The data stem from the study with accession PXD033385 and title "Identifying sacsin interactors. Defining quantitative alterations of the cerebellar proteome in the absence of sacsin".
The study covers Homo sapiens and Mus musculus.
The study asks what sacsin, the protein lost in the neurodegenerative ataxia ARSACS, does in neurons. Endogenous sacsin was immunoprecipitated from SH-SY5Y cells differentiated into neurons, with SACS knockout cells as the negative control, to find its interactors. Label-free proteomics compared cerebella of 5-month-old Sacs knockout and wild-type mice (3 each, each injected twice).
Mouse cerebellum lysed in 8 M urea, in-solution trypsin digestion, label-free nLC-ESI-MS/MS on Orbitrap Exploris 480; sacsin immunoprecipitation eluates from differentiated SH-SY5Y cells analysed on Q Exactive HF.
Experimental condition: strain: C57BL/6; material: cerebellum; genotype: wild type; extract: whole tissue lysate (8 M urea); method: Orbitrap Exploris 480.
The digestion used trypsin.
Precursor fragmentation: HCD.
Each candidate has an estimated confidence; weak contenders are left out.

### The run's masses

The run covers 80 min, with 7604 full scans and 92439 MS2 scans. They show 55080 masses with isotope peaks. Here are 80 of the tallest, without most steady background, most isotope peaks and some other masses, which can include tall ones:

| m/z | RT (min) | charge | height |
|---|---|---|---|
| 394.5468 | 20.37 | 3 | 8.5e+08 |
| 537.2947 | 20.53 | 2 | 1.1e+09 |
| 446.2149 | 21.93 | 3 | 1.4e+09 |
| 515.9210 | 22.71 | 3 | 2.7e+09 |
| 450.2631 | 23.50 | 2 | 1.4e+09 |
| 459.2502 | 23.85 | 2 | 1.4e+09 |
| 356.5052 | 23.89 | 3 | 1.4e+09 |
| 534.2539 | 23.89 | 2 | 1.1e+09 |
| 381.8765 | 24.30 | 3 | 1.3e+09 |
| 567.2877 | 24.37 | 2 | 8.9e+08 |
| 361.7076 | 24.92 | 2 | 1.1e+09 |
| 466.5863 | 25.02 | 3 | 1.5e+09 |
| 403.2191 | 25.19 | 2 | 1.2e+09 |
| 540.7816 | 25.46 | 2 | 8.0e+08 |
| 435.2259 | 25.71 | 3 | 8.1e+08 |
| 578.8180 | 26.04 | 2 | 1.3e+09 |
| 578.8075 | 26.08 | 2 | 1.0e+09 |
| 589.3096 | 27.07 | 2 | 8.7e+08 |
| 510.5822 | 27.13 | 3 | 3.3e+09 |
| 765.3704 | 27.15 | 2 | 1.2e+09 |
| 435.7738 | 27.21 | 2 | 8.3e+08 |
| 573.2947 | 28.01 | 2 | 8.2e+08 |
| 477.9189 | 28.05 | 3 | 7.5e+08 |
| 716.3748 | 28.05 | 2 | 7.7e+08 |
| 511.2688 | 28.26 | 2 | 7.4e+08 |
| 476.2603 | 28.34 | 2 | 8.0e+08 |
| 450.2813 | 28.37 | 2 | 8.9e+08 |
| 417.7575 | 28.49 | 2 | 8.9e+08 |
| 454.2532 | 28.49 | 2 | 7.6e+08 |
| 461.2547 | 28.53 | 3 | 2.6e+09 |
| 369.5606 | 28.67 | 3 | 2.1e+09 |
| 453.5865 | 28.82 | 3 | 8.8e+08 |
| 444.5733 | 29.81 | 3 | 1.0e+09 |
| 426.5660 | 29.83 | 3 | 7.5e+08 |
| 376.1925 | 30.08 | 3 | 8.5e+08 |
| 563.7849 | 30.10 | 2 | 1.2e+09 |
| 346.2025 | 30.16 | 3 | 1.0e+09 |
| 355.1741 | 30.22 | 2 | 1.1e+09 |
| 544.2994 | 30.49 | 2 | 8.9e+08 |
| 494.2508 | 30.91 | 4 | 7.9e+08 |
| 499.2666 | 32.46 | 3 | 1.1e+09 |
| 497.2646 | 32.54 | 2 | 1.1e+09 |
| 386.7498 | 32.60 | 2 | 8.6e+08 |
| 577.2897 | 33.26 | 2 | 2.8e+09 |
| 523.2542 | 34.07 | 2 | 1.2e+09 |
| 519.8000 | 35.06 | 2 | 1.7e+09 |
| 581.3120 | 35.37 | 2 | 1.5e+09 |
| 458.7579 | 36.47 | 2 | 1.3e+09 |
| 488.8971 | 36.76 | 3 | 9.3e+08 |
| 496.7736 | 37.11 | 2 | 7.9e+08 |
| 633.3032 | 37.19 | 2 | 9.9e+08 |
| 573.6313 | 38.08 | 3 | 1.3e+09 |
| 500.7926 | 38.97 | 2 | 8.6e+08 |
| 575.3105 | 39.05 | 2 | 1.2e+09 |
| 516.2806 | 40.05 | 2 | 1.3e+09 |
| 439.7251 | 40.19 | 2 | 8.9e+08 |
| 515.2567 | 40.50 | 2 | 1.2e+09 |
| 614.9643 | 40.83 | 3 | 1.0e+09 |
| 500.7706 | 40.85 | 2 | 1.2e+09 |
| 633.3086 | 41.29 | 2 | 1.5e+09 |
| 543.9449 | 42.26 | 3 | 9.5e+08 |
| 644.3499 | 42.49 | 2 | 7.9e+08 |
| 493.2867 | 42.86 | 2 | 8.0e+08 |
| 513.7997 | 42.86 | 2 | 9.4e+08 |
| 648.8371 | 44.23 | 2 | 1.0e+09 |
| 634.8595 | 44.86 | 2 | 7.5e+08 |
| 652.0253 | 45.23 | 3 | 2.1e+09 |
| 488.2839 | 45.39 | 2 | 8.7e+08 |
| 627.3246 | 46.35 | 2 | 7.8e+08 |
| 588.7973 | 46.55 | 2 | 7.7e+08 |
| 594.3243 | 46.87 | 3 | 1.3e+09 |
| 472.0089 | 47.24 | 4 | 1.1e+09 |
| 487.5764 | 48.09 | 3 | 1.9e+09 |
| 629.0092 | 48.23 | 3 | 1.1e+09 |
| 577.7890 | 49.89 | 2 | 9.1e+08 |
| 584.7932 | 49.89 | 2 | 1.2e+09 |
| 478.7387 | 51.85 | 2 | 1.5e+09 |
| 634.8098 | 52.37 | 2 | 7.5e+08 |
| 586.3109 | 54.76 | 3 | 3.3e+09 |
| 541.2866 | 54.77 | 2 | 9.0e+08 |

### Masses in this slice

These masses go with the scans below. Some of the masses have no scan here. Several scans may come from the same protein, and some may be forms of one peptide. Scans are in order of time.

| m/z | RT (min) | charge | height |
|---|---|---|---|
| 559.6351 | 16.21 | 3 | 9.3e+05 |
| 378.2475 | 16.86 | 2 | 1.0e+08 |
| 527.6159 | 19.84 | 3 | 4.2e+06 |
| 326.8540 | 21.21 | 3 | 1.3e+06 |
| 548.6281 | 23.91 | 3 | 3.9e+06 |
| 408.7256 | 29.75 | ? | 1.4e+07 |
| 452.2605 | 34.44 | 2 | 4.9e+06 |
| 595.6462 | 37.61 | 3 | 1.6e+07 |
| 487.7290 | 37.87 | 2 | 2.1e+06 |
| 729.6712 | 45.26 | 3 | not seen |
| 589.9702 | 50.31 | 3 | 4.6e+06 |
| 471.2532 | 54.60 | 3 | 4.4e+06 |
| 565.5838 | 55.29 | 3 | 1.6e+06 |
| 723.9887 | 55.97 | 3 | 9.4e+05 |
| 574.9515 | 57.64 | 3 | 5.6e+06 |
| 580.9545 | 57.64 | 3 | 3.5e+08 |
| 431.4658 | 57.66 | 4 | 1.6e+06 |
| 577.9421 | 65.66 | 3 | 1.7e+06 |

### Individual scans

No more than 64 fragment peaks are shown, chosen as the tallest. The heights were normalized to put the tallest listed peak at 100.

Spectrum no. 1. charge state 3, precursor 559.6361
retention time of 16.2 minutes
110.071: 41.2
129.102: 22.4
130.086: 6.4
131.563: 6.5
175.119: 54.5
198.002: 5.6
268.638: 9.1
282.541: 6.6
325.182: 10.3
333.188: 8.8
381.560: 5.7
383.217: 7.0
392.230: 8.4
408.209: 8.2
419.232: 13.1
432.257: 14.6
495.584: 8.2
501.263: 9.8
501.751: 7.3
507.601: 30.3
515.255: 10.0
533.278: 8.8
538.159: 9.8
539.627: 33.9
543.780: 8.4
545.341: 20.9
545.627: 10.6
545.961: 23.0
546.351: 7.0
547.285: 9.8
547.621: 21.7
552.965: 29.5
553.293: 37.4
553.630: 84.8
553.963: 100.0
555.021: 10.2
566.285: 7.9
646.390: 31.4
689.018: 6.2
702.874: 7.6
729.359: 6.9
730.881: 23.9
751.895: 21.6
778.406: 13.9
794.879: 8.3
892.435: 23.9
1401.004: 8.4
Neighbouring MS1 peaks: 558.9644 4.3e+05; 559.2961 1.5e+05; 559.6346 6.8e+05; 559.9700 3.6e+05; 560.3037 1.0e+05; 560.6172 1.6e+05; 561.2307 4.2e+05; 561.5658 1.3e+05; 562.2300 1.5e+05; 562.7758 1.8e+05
Interpreted peaks:
110.071 → imm H
175.119 → y1
268.638 → b4++
325.182 → b5++
333.188 → y3
383.217 → y7-H2O++
392.230 → y7++
408.209 → b3
432.257 → y4
515.255 → b8++
545.341 → y5
552.965 → precursor-H2O+++
553.293 → precursor-NH3+++
553.630 → precursor-NH3+++ iso1
553.963 → precursor-NH3+++ iso2
646.390 → y6
702.874 → y12++
778.406 → b6
892.435 → b7
ID: RNHQLENHTIVGTR selected as M+2 90%
Protein: Ankyrin repeat and sterile alpha motif domain-containing protein 1B (Anks1b, Q8BIZ1)

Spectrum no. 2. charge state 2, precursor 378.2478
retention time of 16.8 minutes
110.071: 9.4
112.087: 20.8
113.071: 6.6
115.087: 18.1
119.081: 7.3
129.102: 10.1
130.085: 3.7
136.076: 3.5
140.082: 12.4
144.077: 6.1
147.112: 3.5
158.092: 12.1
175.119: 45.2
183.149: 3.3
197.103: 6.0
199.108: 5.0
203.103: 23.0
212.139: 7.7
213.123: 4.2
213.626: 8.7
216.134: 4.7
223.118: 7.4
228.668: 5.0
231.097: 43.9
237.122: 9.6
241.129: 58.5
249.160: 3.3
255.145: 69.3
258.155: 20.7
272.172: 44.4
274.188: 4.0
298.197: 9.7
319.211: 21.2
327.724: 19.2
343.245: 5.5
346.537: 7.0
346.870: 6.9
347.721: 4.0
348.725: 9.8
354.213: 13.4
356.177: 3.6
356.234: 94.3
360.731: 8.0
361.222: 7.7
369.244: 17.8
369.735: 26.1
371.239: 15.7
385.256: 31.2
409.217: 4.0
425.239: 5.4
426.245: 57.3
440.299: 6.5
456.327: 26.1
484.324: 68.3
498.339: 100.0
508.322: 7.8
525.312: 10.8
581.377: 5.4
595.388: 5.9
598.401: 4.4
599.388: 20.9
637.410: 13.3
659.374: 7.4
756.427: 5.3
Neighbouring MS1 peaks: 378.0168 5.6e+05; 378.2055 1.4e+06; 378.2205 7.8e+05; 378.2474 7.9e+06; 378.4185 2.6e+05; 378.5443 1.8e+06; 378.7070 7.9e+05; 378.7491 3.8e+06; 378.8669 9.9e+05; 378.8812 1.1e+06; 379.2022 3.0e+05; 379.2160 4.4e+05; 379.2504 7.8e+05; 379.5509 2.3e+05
Interpreted peaks:
112.087 → imm R-NH3
158.092 → y1-NH3
175.119 → y1
255.145 → y2-NH3
272.172 → y2
369.244 → precursor-H2O++
369.735 → precursor-NH3++
456.327 → a5
484.324 → b5
581.377 → b6
ID: GLGKKPR 25% or AGVKKPR 10%

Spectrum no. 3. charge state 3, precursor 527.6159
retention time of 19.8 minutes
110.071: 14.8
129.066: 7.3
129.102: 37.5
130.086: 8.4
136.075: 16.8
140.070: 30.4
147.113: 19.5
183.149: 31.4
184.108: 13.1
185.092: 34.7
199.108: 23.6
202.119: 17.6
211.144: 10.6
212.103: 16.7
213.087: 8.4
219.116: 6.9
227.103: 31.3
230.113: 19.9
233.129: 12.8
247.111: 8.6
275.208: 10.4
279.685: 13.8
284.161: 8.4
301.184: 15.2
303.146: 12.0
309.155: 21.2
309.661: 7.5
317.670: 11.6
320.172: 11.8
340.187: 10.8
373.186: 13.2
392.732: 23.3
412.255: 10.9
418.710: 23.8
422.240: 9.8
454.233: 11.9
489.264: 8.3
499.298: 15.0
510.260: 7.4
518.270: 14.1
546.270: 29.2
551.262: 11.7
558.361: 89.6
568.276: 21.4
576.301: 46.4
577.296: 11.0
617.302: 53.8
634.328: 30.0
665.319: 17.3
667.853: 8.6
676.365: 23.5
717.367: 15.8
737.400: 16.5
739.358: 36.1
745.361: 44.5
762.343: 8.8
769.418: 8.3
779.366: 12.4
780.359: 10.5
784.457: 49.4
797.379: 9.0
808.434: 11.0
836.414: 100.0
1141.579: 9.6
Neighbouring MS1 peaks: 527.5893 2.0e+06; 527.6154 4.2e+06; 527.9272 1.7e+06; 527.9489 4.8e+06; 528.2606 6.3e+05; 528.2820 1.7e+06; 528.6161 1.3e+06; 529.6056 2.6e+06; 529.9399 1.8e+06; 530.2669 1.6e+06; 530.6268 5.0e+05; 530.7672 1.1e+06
Interpreted peaks:
129.102 → y1-H2O
130.086 → y1-NH3
147.113 → y1
202.119 → a2
212.103 → b2-H2O
213.087 → b2-NH3
230.113 → b2
275.208 → y2
279.685 → y5++
284.161 → internal PSV
309.155 → b3-H2O
340.187 → internal PIE
392.732 → y7++
412.255 → internal PSVK
422.240 → b4-H2O
454.233 → internal PIEN
558.361 → y5
568.276 → internal PIENN
665.319 → b6-H2O
667.853 → y12-NH3++
676.365 → y12++
779.366 → b7-H2O
780.359 → b7-NH3
784.457 → y7
797.379 → b7
1141.579 → y10
ID: QTPIENNPEPSVKK 90%
Protein: Ankyrin repeat and sterile alpha motif domain-containing protein 1B (Anks1b, Q8BIZ1)

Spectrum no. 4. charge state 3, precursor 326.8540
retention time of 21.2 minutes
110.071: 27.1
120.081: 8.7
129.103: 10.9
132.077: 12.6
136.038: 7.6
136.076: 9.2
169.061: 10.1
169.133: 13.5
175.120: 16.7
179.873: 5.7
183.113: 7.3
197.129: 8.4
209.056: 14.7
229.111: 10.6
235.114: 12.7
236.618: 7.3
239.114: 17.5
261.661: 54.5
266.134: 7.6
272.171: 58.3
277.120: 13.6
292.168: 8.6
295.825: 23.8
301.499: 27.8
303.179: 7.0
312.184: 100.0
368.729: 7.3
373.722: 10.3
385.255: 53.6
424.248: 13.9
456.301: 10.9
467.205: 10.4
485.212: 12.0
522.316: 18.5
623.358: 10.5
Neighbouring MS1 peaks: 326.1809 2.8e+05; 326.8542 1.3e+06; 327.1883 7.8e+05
Interpreted peaks:
110.071 → imm H
175.120 → y1
239.114 → internal TH
261.661 → y4++
272.171 → y2
303.179 → y5-H2O++
312.184 → y5++
368.729 → y6++
385.255 → y3
424.248 → y7-NH3++
522.316 → y4
623.358 → y5
ID: NQLTHLPR 99%
Protein: E3 ubiquitin-protein ligase LRSAM1 (Lrsam1, Q80ZI6) (or a close relative)

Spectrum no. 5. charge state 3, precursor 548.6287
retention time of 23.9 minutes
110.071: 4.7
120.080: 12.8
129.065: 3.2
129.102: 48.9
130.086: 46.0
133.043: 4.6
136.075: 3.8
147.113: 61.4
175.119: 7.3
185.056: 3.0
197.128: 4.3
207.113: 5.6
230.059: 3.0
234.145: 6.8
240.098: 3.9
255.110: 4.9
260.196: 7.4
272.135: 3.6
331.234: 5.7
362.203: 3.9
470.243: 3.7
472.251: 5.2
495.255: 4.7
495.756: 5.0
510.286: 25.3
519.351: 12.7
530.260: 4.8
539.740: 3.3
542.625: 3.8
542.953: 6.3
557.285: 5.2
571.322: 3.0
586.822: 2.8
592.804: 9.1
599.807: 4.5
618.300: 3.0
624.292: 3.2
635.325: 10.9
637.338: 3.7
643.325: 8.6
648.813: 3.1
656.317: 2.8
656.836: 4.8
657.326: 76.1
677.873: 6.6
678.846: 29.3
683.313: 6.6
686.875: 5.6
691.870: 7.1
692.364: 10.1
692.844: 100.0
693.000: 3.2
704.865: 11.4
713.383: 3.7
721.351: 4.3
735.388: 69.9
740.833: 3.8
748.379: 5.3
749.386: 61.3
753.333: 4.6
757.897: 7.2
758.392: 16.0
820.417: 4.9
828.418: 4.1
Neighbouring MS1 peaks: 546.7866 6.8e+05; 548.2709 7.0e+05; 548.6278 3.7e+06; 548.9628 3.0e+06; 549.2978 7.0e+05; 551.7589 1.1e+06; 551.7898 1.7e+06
Interpreted peaks:
129.102 → y1-H2O
130.086 → y1-NH3
147.113 → y1
255.110 → b2-NH3
260.196 → y2
272.135 → b2
331.234 → y3
472.251 → b4
510.286 → y13+++
542.625 → precursor-H2O+++
542.953 → precursor-NH3+++
557.285 → b9++
571.322 → b5
586.822 → y10++
592.804 → b10++
637.338 → y11++
643.325 → y6-NH3
648.813 → b11-NH3++
657.326 → b11++
677.873 → y12-H2O++
686.875 → y12++
692.844 → b12++
749.386 → b13++
828.418 → b7
ID: DRVTVQEREAEALK 99%
Protein: Microfibrillar-associated protein 1A (Mfap1a, C0HKD8) (or a close relative)

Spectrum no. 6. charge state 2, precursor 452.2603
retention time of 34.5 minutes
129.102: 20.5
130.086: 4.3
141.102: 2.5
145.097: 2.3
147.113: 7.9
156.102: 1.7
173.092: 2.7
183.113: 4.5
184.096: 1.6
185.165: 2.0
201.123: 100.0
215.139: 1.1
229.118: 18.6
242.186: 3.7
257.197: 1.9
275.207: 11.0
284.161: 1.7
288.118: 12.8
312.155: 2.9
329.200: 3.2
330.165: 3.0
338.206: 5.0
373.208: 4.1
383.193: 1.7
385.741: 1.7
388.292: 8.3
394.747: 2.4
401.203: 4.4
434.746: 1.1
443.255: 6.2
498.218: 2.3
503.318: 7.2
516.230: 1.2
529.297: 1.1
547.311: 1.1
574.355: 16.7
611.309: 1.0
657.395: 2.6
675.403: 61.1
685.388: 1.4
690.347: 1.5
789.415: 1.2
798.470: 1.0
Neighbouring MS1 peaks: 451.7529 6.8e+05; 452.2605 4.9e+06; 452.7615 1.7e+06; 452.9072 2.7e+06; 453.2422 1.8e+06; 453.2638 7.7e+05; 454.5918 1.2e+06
Interpreted peaks:
129.102 → y1-H2O
130.086 → y1-NH3
145.097 → internal TA-CO
147.113 → y1
173.092 → internal TA
201.123 → a2
215.139 → internal LT
229.118 → b2
242.186 → internal IK
257.197 → y2-H2O
275.207 → y2
288.118 → internal TAD
312.155 → b3-H2O
329.200 → y6-H2O++
330.165 → b3
338.206 → y6++
373.208 → a4
383.193 → b4-H2O
385.741 → y7-H2O++
388.292 → y3
394.747 → y7++
401.203 → b4
443.255 → precursor-H2O++
498.218 → b5-H2O
503.318 → y4
516.230 → b5
574.355 → y5
611.309 → b6-H2O
657.395 → y6-H2O
675.403 → y6
ID: DLTADIKK 99%
Protein: Syntaxin-1B (Stx1b, P61264)

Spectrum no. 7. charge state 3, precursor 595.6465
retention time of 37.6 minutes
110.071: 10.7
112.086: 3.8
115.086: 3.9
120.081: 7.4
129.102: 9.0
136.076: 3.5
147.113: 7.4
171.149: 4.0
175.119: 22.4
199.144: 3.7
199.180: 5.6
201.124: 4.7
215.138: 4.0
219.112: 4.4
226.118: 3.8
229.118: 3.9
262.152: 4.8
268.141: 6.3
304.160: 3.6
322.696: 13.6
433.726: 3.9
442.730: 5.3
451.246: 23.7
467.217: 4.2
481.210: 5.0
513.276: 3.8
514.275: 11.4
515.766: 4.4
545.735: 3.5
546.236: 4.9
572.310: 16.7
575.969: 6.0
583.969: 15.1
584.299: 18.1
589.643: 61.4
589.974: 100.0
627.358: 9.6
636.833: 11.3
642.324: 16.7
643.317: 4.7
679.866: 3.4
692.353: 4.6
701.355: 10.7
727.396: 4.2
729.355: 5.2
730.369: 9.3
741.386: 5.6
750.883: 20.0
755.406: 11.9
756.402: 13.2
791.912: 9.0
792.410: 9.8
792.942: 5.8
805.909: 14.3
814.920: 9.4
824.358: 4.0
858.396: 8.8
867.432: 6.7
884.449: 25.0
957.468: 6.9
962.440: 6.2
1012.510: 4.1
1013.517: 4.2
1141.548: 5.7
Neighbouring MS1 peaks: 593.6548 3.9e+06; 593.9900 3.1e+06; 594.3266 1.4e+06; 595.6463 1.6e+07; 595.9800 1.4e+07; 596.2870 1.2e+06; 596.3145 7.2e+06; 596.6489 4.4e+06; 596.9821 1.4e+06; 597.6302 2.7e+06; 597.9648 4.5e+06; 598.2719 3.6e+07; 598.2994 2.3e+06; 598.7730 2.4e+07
Interpreted peaks:
112.086 → imm R-NH3
175.119 → y1
201.124 → internal VE-CO
229.118 → internal VE
268.141 → b2-NH3
304.160 → y2
322.696 → y5++
433.726 → b7-H2O++
442.730 → b7++
451.246 → y7++
513.276 → b4
514.275 → y4-NH3
515.766 → y8++
572.310 → y9++
589.643 → precursor-H2O+++
589.974 → precursor-NH3+++
627.358 → y5-NH3
636.833 → y10++
642.324 → b5
692.353 → y11-H2O++
701.355 → y11++
741.386 → b12++
750.883 → y12++
755.406 → b6
756.402 → y6-NH3
805.909 → b13++
867.432 → b7-NH3
884.449 → b7
1012.510 → b8
1013.517 → y8-NH3
1141.548 → b9
ID: QRVEELEQELARER 99%
Protein: Ubiquitin-like modifier-activating enzyme 5 (Uba5, Q8VE47)

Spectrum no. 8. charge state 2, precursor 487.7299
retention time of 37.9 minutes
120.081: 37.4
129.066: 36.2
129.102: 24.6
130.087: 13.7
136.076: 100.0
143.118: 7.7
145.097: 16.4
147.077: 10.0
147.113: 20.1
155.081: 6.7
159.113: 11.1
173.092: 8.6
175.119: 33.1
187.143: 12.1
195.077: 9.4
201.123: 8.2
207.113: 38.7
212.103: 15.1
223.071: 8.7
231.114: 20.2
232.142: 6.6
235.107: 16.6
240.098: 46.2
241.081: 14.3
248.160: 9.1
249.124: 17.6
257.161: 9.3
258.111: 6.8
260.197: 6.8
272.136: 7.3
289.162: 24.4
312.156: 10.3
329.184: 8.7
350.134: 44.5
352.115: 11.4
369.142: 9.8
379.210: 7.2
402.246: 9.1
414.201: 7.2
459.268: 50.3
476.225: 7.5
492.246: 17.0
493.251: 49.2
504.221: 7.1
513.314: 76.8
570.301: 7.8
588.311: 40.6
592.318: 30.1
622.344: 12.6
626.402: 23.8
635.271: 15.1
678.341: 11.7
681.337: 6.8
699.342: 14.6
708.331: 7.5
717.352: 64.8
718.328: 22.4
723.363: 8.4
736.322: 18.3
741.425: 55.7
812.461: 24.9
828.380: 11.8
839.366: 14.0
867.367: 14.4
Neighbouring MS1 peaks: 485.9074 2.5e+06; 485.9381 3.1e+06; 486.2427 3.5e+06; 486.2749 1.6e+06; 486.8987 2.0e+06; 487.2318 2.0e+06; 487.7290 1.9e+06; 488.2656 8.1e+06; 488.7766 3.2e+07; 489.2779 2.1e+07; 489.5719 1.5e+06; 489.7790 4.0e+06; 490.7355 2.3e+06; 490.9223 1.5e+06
Interpreted peaks:
175.119 → y1
240.098 → b2-H2O
241.081 → b2-NH3
258.111 → b2
272.136 → y2-NH3
289.162 → y2
369.142 → b3-H2O
402.246 → y3
414.201 → y7-H2O++
459.268 → y4
570.301 → y5-H2O
588.311 → y5
699.342 → y6-H2O
717.352 → y6
828.380 → y7-NH3
ID: EQEEGLNR 99%
Protein: Syntaxin-1B (Stx1b, P61264) (or a close relative)

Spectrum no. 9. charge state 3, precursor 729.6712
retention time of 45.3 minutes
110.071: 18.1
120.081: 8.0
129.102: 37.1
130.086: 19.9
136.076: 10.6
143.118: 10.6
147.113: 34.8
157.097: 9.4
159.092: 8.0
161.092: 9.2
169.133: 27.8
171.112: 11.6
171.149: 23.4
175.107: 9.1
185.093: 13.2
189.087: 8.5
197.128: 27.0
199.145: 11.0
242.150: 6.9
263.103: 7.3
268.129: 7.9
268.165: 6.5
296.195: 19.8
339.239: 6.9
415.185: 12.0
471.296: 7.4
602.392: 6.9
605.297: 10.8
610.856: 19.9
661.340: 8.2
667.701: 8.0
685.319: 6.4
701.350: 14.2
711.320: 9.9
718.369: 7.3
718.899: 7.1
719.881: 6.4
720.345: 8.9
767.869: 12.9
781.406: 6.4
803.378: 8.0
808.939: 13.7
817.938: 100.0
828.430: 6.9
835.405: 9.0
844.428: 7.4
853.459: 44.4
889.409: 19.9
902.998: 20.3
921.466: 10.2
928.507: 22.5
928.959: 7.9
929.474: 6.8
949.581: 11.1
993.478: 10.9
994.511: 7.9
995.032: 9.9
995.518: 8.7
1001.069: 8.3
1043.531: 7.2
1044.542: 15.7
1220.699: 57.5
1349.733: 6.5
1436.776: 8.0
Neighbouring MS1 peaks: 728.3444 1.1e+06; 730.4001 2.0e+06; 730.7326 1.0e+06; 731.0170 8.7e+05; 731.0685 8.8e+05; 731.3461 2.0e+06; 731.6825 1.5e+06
Interpreted peaks:
110.071 → imm H
129.102 → y1-H2O
130.086 → y1-NH3
147.113 → y1
159.092 → imm W
175.107 → a2
185.093 → b2-H2O
605.297 → y5
701.350 → y6-NH3
718.369 → y6
720.345 → y12++
835.405 → y14++
928.507 → y8
1043.531 → y9
ID: TTEWTEC[+57.0215]HVDPLLSQQDK 90%
Protein: Thrombospondin type-1 domain-containing protein 7A (Thsd7a, Q69ZU6)
Likely also present: TSPVVAPTSEPSSPLHTQLLK, 3+, precursor 730.40. Ions: b2 189.087, y8 949.581, y11 1220.699, y12 1349.733, y13 1436.776

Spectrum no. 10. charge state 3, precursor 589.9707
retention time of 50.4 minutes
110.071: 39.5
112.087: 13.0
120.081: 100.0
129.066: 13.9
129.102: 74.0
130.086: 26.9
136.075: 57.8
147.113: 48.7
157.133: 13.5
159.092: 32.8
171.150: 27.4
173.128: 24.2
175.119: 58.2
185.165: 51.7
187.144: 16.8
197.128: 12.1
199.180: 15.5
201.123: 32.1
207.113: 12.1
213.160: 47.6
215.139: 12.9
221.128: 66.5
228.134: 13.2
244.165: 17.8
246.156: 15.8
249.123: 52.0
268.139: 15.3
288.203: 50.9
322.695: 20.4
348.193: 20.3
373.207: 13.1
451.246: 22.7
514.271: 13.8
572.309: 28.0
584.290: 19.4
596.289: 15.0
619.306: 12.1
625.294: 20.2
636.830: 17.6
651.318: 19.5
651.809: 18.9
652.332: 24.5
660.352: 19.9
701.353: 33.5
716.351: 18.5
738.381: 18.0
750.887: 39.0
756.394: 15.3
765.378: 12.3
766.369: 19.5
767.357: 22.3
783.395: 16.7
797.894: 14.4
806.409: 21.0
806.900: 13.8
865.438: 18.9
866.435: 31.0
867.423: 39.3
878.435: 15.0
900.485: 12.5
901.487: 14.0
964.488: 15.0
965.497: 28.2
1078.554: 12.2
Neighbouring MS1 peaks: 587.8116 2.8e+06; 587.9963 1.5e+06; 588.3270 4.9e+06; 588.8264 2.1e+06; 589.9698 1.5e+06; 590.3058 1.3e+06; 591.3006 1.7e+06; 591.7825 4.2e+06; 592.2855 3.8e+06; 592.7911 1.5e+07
Relative to scan 7, the neutral mass is about 17.03 Da lighter. Shared peaks include scan 7's y1, y5++, y7++, y9++, y10++, y11++ and y12++. Moved by the same mass: that scan's b5 to 625.294, b6 to 738.381, b7 to 867.423.
Interpreted peaks:
112.087 → imm R-NH3
175.119 → y1
268.139 → b2
322.695 → y5++
451.246 → y7++
514.271 → y4-NH3
572.309 → y9++
584.290 → precursor-NH3+++
619.306 → b10++
625.294 → b5
636.830 → y10++
701.353 → y11++
738.381 → b6
750.887 → y12++
756.394 → y6-NH3
867.423 → b7
901.487 → y7
ID: [-17.0265]-QRVEELEQELARER 99%
Protein: Ubiquitin-like modifier-activating enzyme 5 (Uba5, Q8VE47)

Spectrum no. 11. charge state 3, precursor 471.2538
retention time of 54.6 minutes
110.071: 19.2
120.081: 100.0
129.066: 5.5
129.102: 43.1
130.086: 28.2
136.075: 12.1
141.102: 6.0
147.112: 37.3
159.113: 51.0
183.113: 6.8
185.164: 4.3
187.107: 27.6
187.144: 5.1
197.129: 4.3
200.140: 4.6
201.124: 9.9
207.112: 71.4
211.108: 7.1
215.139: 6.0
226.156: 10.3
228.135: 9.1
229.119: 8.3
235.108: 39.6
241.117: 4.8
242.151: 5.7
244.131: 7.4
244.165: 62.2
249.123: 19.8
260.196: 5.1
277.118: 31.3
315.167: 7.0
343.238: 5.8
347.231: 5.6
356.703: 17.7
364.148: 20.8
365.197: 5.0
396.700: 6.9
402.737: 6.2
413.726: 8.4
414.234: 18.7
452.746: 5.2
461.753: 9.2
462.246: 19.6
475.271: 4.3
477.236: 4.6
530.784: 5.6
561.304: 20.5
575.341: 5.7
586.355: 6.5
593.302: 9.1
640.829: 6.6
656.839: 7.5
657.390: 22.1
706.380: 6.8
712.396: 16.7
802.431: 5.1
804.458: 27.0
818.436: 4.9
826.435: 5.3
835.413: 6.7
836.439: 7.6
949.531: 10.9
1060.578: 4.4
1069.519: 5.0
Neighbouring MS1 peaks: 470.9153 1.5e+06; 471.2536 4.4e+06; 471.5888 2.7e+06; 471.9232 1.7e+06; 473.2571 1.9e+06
Interpreted peaks: no ion series assigned
ID: no reliable match

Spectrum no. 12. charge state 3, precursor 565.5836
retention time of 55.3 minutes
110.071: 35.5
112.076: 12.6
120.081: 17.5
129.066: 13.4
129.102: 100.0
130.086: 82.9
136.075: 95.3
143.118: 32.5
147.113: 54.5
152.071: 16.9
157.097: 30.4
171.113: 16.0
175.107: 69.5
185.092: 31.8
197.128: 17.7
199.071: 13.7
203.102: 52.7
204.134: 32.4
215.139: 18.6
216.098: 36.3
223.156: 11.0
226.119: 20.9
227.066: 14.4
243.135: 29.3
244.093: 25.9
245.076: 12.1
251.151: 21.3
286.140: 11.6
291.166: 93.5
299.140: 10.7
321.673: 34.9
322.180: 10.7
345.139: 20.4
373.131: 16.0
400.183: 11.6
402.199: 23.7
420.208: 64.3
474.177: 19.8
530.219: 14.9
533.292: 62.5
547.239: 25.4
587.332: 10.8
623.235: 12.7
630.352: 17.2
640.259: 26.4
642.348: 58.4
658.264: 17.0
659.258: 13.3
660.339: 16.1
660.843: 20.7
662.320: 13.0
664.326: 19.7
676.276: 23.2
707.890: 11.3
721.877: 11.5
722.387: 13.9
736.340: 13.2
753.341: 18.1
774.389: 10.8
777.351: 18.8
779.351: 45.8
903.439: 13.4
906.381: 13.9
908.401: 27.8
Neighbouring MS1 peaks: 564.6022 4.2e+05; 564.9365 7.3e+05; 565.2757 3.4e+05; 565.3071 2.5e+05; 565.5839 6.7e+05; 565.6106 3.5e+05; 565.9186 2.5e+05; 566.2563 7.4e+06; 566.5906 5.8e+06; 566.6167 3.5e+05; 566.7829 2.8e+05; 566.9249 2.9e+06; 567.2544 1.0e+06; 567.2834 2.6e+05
Interpreted peaks:
129.102 → y1-H2O
130.086 → y1-NH3
147.113 → y1
175.107 → a2
185.092 → b2-H2O
199.071 → internal ED[-18.0106]-CO
203.102 → b2
204.134 → y2
215.139 → internal EL-CO
216.098 → internal TN
227.066 → internal ED[-18.0106]
243.135 → internal EL
244.093 → internal NE
286.140 → b3-H2O
291.166 → y3
345.139 → internal TNE
400.183 → b4-H2O
402.199 → y4-H2O
420.208 → y4
533.292 → y5
547.239 → b5
658.264 → b6-H2O
659.258 → b6-NH3
662.320 → y6-H2O
676.276 → b6
777.351 → y7
906.381 → y8
ID: TTTNEELED[-18.0106]M[+15.9949]LESGK 75% or TTTNEE[-18.0106]LEDM[+15.9949]LESGK 5% or TTTNEELE[-18.0106]DM[+15.9949]LESGK 5%
Protein: Syntaxin-1B (Stx1b, P61264)

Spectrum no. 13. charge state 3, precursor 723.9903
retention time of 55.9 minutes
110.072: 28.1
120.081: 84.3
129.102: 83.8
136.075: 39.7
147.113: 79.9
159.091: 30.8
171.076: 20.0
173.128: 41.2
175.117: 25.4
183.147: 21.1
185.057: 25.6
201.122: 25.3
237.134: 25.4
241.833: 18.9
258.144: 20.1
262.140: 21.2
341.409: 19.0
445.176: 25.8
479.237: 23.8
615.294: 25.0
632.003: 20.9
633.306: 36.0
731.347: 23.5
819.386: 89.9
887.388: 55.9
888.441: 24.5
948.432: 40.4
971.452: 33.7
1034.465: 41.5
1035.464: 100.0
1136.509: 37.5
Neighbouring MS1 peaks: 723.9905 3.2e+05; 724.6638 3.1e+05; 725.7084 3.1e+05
Interpreted peaks:
120.081 → imm F
129.102 → y1-H2O
147.113 → y1
159.091 → imm W
262.140 → y2
615.294 → y5-H2O
633.306 → y5
819.386 → y6
887.388 → b8
948.432 → y7
1035.464 → y8
1136.509 → y9
ID: DNSERTPSFTSEWEEIDK 90%
Protein: Ankyrin repeat and sterile alpha motif domain-containing protein 1B (Anks1b, Q8BIZ1)

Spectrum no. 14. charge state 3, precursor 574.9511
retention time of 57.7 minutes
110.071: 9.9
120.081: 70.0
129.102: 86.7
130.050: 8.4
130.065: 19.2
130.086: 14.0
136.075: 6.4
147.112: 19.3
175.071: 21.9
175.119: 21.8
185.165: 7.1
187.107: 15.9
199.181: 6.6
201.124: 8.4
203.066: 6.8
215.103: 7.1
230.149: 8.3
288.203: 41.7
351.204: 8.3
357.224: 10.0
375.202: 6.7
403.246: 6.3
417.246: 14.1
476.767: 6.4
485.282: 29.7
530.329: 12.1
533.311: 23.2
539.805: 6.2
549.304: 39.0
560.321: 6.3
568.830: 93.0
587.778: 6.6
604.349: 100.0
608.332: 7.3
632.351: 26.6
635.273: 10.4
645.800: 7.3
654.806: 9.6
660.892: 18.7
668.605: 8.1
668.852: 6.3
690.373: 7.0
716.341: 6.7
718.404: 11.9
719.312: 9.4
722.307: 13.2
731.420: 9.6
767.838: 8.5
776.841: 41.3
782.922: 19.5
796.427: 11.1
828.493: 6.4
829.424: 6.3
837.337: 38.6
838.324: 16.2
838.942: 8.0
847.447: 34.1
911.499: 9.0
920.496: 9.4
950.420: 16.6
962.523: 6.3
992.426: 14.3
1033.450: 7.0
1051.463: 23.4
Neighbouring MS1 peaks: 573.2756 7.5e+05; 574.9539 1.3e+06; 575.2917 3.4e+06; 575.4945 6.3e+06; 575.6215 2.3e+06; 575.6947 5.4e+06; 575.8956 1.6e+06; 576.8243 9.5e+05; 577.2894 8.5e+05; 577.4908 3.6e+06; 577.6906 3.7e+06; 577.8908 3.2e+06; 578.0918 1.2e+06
Interpreted peaks:
120.081 → imm F
129.102 → y1-H2O
130.086 → y1-NH3
147.112 → y1
351.204 → y3
357.224 → b3
375.202 → internal QFV
485.282 → b4
549.304 → y5
587.778 → b9++
632.351 → b5
731.420 → b6
992.426 → y8
ID: RSIQFVD[-18.0106]WC[+57.0215]PTGFK 85%
Protein: Tubulin alpha-1B chain (Tuba1b, P05213) (or a close relative)

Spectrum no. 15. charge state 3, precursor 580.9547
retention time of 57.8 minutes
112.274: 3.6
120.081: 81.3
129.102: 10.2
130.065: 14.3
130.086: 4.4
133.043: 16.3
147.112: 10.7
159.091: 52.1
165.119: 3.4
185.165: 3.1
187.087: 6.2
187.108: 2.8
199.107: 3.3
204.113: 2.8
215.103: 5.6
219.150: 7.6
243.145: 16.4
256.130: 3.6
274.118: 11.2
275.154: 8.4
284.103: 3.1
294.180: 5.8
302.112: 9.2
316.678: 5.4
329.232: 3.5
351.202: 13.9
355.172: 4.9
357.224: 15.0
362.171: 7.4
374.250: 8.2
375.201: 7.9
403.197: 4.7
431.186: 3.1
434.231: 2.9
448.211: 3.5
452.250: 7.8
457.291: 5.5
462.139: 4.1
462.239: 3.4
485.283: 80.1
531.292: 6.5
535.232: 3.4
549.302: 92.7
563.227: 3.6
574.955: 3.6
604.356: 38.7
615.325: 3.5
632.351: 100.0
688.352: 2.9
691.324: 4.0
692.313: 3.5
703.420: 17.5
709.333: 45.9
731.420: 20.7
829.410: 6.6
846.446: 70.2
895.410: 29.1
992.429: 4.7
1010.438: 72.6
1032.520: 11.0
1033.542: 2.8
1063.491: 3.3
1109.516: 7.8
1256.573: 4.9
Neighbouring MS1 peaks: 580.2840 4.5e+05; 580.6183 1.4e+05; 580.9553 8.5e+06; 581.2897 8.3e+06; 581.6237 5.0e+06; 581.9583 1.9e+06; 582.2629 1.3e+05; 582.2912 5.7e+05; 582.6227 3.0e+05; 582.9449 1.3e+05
Against scan 14, this peptide measures about 18.01 Da heavier. The peaks in common include scan 14's b3, b4, b5, b6, y1, y3 and y5. Moved by the same mass: scan 14's y8 to 1010.438.
Interpreted peaks:
120.081 → imm F
129.102 → y1-H2O
130.086 → y1-NH3
133.043 → imm C(cam)
147.112 → y1
159.091 → imm W
187.108 → internal VD-CO
199.107 → internal PT
215.103 → internal VD
243.145 → b4++
256.130 → internal PTG
274.118 → internal DW-CO
275.154 → y5++
294.180 → y2
302.112 → internal DW
316.678 → b5++
329.232 → a3
351.202 → y3
355.172 → y6++
357.224 → b3
362.171 → internal FVD
375.201 → internal QFV
403.197 → internal PTGF
448.211 → y7++
452.250 → y4
457.291 → a4
485.283 → b4
531.292 → y5-H2O
549.302 → y5
574.955 → precursor-H2O+++
604.356 → a5
615.325 → b5-NH3
632.351 → b5
691.324 → y6-H2O
692.313 → y6-NH3
703.420 → a6
709.333 → y6
731.420 → b6
829.410 → b7-NH3
846.446 → b7
895.410 → y7
992.429 → y8-H2O
1010.438 → y8
1032.520 → b8
1109.516 → y9
1256.573 → y10
ID: RSIQFVDWC[+57.0215]PTGFK 99%
Protein: Tubulin alpha-1B chain (Tuba1b, P05213) (or a close relative)

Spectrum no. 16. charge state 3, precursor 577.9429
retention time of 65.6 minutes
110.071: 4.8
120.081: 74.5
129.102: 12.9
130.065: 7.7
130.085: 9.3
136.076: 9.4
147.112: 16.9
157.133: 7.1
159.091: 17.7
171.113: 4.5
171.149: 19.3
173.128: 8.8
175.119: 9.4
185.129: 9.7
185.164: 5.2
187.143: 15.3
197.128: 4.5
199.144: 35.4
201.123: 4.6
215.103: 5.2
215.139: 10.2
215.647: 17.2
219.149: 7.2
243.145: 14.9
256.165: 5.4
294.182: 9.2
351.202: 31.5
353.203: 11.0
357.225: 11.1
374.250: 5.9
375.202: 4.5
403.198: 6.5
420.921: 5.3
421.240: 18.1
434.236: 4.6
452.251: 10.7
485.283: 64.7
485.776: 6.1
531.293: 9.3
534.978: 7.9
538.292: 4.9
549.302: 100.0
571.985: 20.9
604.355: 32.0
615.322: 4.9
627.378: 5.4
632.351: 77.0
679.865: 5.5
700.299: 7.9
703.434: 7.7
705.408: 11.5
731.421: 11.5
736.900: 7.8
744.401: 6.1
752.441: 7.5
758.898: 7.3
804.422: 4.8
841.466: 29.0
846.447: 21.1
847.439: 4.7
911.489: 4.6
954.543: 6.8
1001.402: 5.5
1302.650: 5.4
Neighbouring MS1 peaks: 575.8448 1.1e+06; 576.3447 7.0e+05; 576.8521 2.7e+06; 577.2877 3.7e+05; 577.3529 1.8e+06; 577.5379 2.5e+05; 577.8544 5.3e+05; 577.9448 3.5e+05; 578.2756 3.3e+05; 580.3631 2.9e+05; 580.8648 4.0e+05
Relative to scan 15, this peptide measures about 9.04 Da lighter. Recurring here: scan 15's b5, b6, b7, y1, y2, y3, y4 and y5. Moved by the same mass: scan 15's y6 to 700.299, y8 to 1001.402.
Interpreted peaks:
120.081 → imm F
129.102 → y1-H2O
130.085 → y1-NH3
147.112 → y1
159.091 → imm W
173.128 → internal SI-CO
201.123 → internal SI
215.103 → internal VD
243.145 → b4++
294.182 → y2
351.202 → y3
357.225 → b3
375.202 → internal QFV
403.198 → internal PTGF
434.236 → y4-H2O
452.251 → y4
485.283 → b4
531.293 → y5-H2O
549.302 → y5
604.355 → a5
615.322 → b5-NH3
632.351 → b5
700.299 → y6
731.421 → b6
846.447 → b7
1001.402 → y8
ID: RSIQFVDWC[+47.9847]PTGFK 90%
Protein: Tubulin alpha-1B chain (Tuba1b, P05213) (or a close relative)

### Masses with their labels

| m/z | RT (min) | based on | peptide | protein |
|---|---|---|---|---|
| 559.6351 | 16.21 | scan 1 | RNHQLENHTIVGTR selected as M+2 | Anks1b |
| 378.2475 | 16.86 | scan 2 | GLGKKPR (only a guess) | - |
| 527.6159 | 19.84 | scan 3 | QTPIENNPEPSVKK | Anks1b |
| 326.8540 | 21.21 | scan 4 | NQLTHLPR | Lrsam1 (or a close relative) |
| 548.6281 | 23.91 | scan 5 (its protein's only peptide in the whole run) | DRVTVQEREAEALK | Mfap1a (or a close relative) (rests on one peptide) |
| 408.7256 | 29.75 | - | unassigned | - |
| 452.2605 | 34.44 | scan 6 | DLTADIKK | Stx1b |
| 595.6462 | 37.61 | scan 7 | QRVEELEQELARER | Uba5 |
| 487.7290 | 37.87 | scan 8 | EQEEGLNR | Stx1b (or a close relative) |
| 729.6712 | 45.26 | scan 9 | TTEWTEC[+57.0215]HVDPLLSQQDK | Thsd7a |
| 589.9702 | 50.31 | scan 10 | [-17.0265]-QRVEELEQELARER | Uba5 |
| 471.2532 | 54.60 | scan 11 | unassigned | - |
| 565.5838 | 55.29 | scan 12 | TTTNEELED[-18.0106]M[+15.9949]LESGK (site uncertain) | Stx1b |
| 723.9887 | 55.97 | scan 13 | DNSERTPSFTSEWEEIDK | Anks1b |
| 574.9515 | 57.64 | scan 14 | RSIQFVD[-18.0106]WC[+57.0215]PTGFK | Tuba1b (or a close relative) |
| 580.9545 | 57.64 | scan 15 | RSIQFVDWC[+57.0215]PTGFK | Tuba1b (or a close relative) |
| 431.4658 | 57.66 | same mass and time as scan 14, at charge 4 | RSIQFVD[-18.0106]WC[+57.0215]PTGFK | Tuba1b (or a close relative) |
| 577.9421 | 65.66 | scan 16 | RSIQFVDWC[+47.9847]PTGFK | Tuba1b (or a close relative) |

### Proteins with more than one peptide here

- Scans 1, 3 and 13: 3 peptides of Ankyrin repeat and sterile alpha motif domain-containing protein 1B (Anks1b, Q8BIZ1). These scans cover residues 650-663, 677-690 and 767-784 of its 1259 residues.
- Scans 6, 8 and 12: 3 peptides of Syntaxin-1B (Stx1b, P61264). These scans cover residues 76-83, 100-107 and 158-172 of its 288 residues. 1 of the peptides could also come from a close relative.